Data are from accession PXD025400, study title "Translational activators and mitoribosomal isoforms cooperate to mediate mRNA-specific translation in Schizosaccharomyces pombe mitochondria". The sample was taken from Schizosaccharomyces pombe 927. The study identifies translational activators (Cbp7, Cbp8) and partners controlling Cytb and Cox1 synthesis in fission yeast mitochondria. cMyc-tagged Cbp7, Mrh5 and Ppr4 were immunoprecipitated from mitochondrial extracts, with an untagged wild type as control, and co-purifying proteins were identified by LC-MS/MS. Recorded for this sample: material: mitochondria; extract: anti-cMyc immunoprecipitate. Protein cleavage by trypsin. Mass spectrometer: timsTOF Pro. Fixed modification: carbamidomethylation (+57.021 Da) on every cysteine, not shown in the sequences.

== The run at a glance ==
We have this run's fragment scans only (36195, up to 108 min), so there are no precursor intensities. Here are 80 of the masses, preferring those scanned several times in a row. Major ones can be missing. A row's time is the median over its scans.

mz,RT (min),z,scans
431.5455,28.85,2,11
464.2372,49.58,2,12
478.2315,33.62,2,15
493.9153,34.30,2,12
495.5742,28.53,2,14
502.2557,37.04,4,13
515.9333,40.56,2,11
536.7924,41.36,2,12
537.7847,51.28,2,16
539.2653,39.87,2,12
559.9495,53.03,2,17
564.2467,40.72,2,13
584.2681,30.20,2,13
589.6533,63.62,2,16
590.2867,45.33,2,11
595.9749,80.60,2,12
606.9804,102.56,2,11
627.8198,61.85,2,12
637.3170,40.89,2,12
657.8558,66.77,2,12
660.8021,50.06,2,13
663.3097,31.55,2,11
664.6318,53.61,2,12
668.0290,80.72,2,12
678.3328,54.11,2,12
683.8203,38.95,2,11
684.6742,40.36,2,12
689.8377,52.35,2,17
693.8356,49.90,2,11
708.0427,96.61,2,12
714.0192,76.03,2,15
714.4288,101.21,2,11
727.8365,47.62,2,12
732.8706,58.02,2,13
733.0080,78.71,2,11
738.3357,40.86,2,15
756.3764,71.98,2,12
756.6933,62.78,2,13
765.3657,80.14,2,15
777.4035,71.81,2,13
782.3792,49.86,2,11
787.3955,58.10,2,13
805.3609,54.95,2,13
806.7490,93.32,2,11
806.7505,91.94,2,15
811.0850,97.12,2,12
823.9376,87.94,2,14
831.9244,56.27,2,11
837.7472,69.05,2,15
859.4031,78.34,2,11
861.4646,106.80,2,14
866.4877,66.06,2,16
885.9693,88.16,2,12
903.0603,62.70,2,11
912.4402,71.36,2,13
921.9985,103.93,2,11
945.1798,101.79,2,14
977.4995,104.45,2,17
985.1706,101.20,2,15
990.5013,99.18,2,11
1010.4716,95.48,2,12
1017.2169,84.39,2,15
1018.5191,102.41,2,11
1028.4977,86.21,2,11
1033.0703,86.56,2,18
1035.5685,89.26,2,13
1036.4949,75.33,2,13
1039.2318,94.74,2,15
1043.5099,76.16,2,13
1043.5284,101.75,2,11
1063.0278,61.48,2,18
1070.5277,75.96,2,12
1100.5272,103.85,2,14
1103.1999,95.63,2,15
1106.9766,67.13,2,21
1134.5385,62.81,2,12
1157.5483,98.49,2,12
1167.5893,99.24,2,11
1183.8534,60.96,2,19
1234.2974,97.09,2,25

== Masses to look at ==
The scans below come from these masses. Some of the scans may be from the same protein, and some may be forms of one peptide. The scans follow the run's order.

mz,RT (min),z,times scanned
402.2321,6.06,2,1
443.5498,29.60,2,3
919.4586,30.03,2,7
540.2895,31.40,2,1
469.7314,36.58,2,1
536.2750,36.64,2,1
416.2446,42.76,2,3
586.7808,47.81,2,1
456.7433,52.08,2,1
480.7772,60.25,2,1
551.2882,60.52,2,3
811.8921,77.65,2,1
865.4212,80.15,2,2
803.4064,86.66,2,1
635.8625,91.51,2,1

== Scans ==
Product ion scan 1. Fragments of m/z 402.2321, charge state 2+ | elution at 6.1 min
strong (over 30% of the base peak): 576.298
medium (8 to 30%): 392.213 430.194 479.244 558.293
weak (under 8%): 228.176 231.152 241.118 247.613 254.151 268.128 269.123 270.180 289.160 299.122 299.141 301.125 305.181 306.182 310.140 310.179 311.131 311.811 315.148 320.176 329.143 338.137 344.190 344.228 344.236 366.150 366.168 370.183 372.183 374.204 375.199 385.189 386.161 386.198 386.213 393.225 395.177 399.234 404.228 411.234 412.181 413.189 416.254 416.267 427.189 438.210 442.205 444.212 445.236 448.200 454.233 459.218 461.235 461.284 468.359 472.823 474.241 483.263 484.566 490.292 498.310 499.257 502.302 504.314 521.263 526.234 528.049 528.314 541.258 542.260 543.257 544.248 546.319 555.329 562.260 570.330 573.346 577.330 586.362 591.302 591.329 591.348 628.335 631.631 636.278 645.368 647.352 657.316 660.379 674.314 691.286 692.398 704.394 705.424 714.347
Possible peptides:
1) VKPSSGTK - 0.99
From: GTP-binding protein rho1 (rho1, Q09914)
Peak identities: y3 305.181 | y4 392.213 | y5 479.244 | y6 576.298 | y7 704.394 | y4-18 374.204 | y5-18 461.235 | y6-18 558.293 | y7-17(2+) 344.190 | b7-18(2+) 320.176 | precursor-18(2+) 393.225 | int. PSSG 329.143 | int. PSSGT 430.194

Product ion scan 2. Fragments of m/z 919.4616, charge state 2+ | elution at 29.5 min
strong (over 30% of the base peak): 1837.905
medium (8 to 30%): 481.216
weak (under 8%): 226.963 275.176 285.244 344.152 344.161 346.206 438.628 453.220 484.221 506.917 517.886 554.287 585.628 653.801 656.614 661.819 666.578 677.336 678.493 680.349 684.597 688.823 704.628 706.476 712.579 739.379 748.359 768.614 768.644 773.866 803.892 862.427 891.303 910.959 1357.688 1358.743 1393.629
Possible peptides:
1) TNQHPVTTEEGQAVAQK - 0.90
From: GTP-binding protein rho1 (rho1, Q09914)
Peak identities: y2 275.176 | y3 346.206 | y13 1357.688 | b3 344.161 | b4 481.216 | b6 677.336 | b13 1393.629 | y14-17(2+) 739.379 | b15-17(2+) 773.866 | a4 453.220 | precursor-17(2+) 910.959 | precursor 1837.905

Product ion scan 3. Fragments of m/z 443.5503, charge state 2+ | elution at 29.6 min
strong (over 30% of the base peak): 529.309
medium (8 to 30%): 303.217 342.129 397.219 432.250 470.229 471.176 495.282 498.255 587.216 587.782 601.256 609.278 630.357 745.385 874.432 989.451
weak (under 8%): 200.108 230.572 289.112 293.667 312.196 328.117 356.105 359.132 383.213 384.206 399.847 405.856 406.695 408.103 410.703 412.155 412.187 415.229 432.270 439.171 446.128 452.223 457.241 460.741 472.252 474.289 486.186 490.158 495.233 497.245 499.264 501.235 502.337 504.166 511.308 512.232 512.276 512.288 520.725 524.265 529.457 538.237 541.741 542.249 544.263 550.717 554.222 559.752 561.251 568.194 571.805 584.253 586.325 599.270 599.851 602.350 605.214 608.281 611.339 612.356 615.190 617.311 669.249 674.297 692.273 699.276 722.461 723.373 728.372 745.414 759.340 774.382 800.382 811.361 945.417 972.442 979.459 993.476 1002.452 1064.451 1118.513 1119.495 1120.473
Possible peptides: no peptide assigned

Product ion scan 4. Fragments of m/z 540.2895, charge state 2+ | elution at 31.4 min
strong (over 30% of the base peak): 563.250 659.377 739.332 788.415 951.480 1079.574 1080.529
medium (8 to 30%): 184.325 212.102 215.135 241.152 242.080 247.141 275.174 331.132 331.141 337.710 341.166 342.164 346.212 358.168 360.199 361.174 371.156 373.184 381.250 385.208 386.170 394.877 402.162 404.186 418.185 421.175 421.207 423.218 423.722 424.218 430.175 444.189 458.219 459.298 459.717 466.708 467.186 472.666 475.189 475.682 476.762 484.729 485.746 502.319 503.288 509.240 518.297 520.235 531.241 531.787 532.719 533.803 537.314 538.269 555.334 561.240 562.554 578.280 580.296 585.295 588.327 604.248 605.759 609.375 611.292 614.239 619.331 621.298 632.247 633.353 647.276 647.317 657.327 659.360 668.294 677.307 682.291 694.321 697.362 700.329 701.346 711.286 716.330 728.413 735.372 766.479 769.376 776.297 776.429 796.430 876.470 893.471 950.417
Possible peptides:
1) KYEAELAAGK - 0.99
From: Ubiquitin carboxyl-terminal hydrolase 15 (ubp15, Q9UTT1)
Peak identities: y3 275.174 | y4 346.212 | y5 459.298 | y6 588.327 | y7 659.377 | y8 788.415 | y9 951.480 | b3 421.207 | b5 621.298 | b3-17 404.186 | precursor-17(2+) 531.787 | precursor 1079.574 | int. AELA 385.208

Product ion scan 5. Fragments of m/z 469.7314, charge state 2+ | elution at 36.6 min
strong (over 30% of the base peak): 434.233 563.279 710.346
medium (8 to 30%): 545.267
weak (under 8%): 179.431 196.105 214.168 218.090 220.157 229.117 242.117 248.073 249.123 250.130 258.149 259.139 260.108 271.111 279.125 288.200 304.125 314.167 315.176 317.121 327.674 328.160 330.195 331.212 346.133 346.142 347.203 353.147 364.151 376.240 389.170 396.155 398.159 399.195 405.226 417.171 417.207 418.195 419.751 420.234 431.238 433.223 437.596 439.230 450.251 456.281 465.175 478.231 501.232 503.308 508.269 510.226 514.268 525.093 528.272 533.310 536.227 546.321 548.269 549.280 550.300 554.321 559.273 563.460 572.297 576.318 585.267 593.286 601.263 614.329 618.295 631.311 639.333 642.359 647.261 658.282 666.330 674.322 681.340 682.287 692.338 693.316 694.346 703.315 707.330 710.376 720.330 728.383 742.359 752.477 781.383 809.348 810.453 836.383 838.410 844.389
Possible peptides:
1) EVFESATR - 0.98
From: GTP-binding protein rho1 (rho1, Q09914)
Peak identities: y3 347.203 | y4 434.233 | y5 563.279 | y6 710.346 | b2 229.117 | y2-17 259.139 | y4-17 417.207 | y5-18 545.267 | y6-18 692.338 | y6-17 693.316 | int. FES-18 346.142 | int. FES 364.151

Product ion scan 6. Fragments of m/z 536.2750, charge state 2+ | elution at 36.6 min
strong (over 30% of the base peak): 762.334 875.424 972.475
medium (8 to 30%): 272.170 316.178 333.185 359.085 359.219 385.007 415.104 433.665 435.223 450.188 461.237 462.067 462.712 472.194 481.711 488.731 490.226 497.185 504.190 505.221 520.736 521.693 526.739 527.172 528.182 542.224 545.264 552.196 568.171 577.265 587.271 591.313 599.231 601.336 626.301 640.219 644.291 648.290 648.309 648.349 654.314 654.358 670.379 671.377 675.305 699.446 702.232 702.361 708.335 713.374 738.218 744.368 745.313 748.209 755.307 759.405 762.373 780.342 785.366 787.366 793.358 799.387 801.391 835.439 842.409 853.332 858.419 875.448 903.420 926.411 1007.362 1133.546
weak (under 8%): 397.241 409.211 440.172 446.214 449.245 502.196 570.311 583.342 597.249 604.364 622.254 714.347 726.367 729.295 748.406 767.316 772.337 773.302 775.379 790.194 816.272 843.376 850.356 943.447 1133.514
Possible peptides:
1) VPLNAEDASR - 0.99
From: Ubiquitin carboxyl-terminal hydrolase 15 (ubp15, Q9UTT1)
Peak identities: y3 333.185 | y5 577.265 | y6 648.290 | y7 762.334 | y8 875.424 | y9 972.475 | y7-17 745.313 | b8-17 793.358

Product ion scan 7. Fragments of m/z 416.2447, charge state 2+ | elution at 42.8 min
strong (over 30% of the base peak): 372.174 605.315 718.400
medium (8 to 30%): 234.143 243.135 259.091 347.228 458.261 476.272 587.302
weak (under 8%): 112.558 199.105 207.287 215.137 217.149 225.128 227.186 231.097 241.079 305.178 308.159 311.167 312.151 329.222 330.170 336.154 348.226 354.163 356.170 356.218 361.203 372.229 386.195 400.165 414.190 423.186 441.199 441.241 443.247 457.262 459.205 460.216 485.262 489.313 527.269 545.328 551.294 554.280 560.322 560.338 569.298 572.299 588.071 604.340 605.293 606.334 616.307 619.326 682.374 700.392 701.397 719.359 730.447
Possible peptides:
1) IIEELSK - 0.95
From: GTP-binding protein rho1 (rho1, Q09914) (or a close relative)
Peak identities: y2 234.143 | y3 347.228 | y4 476.272 | y5 605.315 | y6 718.400 | b3 356.218 | b4 485.262 | y3-18 329.222 | y4-18 458.261 | y5-18 587.302 | y6-18 700.392 | int. IE-28 215.137 | int. EE-28 231.097 | int. IE 243.135 | int. EE 259.091 | int. IEE 372.174

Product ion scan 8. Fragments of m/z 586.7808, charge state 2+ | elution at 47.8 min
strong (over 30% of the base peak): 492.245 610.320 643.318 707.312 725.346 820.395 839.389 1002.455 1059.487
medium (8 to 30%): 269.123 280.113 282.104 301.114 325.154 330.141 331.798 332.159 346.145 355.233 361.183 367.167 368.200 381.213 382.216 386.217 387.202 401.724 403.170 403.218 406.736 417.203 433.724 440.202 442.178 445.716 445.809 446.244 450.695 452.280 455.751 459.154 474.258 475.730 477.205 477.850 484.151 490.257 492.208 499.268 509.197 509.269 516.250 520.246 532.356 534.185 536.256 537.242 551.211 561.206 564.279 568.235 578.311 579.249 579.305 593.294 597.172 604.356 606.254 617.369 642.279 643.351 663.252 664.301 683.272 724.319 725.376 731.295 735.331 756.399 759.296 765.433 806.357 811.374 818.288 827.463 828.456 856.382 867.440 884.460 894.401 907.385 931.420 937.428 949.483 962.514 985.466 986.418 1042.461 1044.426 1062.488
Possible peptides:
1) LGYNDTQFSK - 0.99
From: Ubiquitin carboxyl-terminal hydrolase 15 (ubp15, Q9UTT1)
Peak identities: y3 381.213 | y4 509.269 | y5 610.320 | y6 725.346 | y7 839.389 | y8 1002.455 | b6 664.301 | y4-17 492.245 | y5-17 593.294 | int. DTQF 492.208

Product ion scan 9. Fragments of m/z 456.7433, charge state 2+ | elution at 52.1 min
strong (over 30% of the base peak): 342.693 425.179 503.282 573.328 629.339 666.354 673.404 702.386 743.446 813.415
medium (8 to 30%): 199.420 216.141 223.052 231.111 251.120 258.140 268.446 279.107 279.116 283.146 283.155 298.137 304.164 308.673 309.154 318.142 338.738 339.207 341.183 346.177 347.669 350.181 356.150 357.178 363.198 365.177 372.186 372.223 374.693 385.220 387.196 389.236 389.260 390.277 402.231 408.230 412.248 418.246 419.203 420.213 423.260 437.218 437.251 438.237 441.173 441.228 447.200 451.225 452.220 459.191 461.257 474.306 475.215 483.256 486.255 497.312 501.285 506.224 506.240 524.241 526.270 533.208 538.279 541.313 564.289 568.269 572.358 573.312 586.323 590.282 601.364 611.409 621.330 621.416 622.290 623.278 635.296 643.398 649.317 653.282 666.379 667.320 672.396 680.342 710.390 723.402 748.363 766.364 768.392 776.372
Possible peptides:
1) VFYNLEK - 0.99
From: Ubiquitin carboxyl-terminal hydrolase 15 (ubp15, Q9UTT1)
Peak identities: y3 389.236 | y4 503.282 | y5 666.354 | y6 813.415 | b4 524.241 | b6 766.364 | y4-17 486.255 | y5-17 649.317 | b4-18 506.240 | b6-18 748.363

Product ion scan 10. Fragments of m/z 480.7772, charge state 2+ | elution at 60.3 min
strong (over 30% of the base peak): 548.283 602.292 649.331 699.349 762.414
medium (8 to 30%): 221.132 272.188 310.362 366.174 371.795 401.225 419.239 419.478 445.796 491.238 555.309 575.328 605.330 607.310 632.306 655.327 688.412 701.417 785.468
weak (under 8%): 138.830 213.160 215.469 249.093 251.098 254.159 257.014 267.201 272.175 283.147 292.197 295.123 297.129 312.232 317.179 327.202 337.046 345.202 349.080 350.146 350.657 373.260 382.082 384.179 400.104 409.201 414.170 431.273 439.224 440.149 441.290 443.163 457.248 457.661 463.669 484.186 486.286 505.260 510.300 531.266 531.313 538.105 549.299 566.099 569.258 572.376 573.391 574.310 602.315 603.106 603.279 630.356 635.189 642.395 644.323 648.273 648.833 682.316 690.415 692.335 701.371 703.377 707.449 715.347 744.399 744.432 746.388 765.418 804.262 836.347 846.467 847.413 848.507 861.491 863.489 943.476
Possible peptides:
1) VVITFEPR - 0.99
From: Ubiquitin carboxyl-terminal hydrolase 15 (ubp15, Q9UTT1)
Peak identities: y2 272.175 | y4 548.283 | y5 649.331 | y6 762.414 | y7 861.491 | b3 312.232 | y4-17 531.266 | y5-17 632.306 | y6-18 744.399

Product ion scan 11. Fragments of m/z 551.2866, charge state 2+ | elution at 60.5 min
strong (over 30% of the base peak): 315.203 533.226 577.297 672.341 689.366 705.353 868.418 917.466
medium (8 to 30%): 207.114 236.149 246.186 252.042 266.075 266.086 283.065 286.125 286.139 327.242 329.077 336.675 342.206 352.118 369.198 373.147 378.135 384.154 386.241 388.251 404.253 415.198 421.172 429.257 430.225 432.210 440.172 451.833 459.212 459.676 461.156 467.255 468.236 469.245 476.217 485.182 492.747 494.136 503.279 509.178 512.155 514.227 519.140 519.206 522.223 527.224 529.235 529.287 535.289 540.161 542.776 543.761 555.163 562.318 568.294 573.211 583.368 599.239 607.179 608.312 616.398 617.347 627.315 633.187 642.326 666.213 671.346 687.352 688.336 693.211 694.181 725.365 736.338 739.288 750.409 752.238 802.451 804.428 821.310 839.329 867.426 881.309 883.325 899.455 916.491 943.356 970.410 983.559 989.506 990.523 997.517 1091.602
Possible peptides:
1) NANIWDLQK - 0.99
From: Ubiquitin carboxyl-terminal hydrolase 15 (ubp15, Q9UTT1)
Peak identities: y3 388.251 | y4 503.279 | y5 689.366 | y6 802.451 | y7 916.491 | y5-18 671.346 | y5-17 672.341 | y5-17(2+) 336.675 | y7-17 899.455 | precursor-17(2+) 542.776

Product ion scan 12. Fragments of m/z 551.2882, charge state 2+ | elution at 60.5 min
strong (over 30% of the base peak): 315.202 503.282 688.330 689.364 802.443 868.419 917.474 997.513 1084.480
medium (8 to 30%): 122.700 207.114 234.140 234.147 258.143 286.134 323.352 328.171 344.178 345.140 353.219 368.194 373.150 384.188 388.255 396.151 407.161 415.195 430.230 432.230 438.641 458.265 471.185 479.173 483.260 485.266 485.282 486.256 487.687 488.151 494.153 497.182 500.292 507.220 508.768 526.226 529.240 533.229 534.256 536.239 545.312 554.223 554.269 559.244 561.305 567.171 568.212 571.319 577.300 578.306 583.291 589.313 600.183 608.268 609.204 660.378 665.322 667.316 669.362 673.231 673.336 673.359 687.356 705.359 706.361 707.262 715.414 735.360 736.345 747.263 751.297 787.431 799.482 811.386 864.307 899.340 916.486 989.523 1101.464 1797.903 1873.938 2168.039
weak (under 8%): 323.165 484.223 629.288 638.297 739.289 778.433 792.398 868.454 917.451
Same precursor as scan 11 and at about the same time. Recurring here: that scan's y3, y4, y5, y6 and y7.
Possible peptides:
1) NANIWDLQK - 0.99
From: Ubiquitin carboxyl-terminal hydrolase 15 (ubp15, Q9UTT1)
Peak identities: y3 388.255 | y4 503.282 | y5 689.364 | y6 802.443 | y7 916.486 | y2-17 258.143 | y4-18 485.266 | y4-17 486.256
Another precursor seems to contribute: SFYQFDPAK [z=2] - y3 315.202 | y4 430.230 | b4 526.226 | y5 577.300 | y6 705.359 | y7 868.419

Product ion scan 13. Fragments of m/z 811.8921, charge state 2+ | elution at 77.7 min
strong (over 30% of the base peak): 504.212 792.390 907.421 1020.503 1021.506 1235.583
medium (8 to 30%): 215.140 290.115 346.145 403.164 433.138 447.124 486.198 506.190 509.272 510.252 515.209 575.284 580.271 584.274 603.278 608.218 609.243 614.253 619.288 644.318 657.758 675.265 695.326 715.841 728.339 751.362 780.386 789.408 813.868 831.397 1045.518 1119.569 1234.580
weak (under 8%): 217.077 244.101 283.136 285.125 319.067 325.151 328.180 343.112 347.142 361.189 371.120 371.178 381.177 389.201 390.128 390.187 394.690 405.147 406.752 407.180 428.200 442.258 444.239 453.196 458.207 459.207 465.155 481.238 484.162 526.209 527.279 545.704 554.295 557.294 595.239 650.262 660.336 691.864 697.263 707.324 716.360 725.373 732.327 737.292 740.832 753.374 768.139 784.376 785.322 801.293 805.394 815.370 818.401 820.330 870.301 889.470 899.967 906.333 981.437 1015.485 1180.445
Possible peptides:
1) TGMVDVLDPNASFEK - 0.99
From: Ubiquitin carboxyl-terminal hydrolase 15 (ubp15, Q9UTT1)
Peak identities: y4 510.252 | y6 695.326 | y7 792.390 | y8 907.421 | y9 1020.503 | y10 1119.569 | y11 1234.580 | b3 290.115 | b5 504.212 | b6 603.278 | b7 716.360 | b8 831.397 | b4-18 371.178 | b5-18 486.198 | a6 575.284 | int. MVD 346.145 | int. GMVD 403.164 | y9 M+1 1021.506

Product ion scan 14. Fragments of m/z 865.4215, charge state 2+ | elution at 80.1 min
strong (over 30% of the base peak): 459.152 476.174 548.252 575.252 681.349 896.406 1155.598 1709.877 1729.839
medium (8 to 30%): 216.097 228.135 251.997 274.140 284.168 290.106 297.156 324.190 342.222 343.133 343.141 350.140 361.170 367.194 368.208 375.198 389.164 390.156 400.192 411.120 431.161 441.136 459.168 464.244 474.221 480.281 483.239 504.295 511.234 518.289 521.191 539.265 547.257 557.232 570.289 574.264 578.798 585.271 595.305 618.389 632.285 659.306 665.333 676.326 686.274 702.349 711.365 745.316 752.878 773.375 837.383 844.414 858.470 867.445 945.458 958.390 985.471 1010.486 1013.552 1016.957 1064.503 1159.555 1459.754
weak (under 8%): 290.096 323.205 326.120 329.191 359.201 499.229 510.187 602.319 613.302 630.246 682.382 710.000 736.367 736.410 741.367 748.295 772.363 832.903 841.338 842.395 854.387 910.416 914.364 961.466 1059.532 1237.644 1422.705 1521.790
Possible peptides:
1) WSSDVPITYYEEIK - 0.90
From: Ubiquitin carboxyl-terminal hydrolase 15 (ubp15, Q9UTT1)
Peak identities: y4 518.289 | y5 681.349 | y6 844.414 | y7 945.458 | y9 1155.598 | b4 476.174 | b5 575.252 | y10-17 1237.644 | b3-18 343.141 | b5-18 557.232 | a5 547.257 | precursor 1729.839

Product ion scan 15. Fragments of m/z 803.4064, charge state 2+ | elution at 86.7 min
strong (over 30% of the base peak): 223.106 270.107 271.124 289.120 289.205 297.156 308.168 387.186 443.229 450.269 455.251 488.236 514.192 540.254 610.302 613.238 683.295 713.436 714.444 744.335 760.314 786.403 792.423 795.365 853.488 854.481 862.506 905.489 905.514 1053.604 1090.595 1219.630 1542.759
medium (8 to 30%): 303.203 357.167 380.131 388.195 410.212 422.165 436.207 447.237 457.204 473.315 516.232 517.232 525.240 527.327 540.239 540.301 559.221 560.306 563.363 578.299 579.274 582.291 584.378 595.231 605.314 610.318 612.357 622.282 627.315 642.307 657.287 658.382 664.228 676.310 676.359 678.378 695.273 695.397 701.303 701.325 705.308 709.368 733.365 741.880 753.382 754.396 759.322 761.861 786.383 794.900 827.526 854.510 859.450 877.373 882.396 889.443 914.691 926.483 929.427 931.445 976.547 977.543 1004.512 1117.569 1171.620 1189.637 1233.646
Possible peptides:
1) GTEVENALNDIFVGK - 0.99
From: Ubiquitin carboxyl-terminal hydrolase 15 (ubp15, Q9UTT1)
Peak identities: y3 303.203 | y4 450.269 | y5 563.363 | y6 678.378 | y7 792.423 | y8 905.514 | y9 976.547 | y10 1090.595 | y11 1219.630 | y11(2+) 610.318 | b4 387.186 | b5 516.232 | b7 701.303 | b3-18 270.107 | b6-17 613.238 | b7-18 683.295 | a5 488.236 | precursor-17(2+) 794.900

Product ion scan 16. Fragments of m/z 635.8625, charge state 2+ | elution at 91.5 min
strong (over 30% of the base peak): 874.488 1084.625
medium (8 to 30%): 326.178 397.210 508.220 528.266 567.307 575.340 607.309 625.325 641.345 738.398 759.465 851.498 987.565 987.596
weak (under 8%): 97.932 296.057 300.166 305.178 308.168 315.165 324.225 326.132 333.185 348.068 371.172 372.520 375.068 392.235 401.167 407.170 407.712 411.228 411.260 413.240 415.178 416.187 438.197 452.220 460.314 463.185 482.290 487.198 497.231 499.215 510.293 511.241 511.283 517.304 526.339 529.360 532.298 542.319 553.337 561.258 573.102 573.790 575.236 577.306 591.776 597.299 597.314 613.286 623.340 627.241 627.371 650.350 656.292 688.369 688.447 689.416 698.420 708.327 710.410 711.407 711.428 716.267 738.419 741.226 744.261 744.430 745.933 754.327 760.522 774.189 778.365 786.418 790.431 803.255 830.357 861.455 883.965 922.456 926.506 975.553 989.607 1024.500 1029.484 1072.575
Possible peptides:
1) SVPLDALDLLSK - 0.99
From: Protein kinase gsk3 (gsk3, Q10452)
Peak identities: y4 460.314 | y5 575.340 | y7 759.465 | y8 874.488 | y9 987.565 | y10 1084.625 | int. PLDA 397.210 | int. LDAL 413.240 | int. PLDAL 510.293

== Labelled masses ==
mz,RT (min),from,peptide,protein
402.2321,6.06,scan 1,VKPSSGTK,rho1
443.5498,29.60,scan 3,unassigned,-
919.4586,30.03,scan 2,TNQHPVTTEEGQAVAQK,rho1
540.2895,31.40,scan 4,KYEAELAAGK,ubp15
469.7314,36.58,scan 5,EVFESATR,rho1
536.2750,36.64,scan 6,VPLNAEDASR,ubp15
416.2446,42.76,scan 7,IIEELSK,rho1 (or a close relative)
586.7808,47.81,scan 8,LGYNDTQFSK,ubp15
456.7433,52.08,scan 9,VFYNLEK,ubp15
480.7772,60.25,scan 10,VVITFEPR,ubp15
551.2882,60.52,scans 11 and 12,NANIWDLQK,ubp15
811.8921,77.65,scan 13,TGMVDVLDPNASFEK,ubp15
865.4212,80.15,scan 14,WSSDVPITYYEEIK,ubp15
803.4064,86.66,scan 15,GTEVENALNDIFVGK,ubp15
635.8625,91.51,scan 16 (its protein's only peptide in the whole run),SVPLDALDLLSK,gsk3 (rests on one peptide)

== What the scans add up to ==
- Scans 1, 2, 5 and 7: 4 peptides of GTP-binding protein rho1 (rho1, Q09914). These scans cover residues 128-151, 170-177 and 187-194 of its 202 residues. 1 of the peptides could also come from a close relative.
- Scans 4, 6, 8, 9, 10, 11, 12, 13, 14 and 15: 9 peptides of Ubiquitin carboxyl-terminal hydrolase 15 (ubp15, Q9UTT1). These scans cover residues 112-121, 279-285, 329-343, 627-635, 756-784, 825-832, 964-973 and 1062-1071 of its 1129 residues.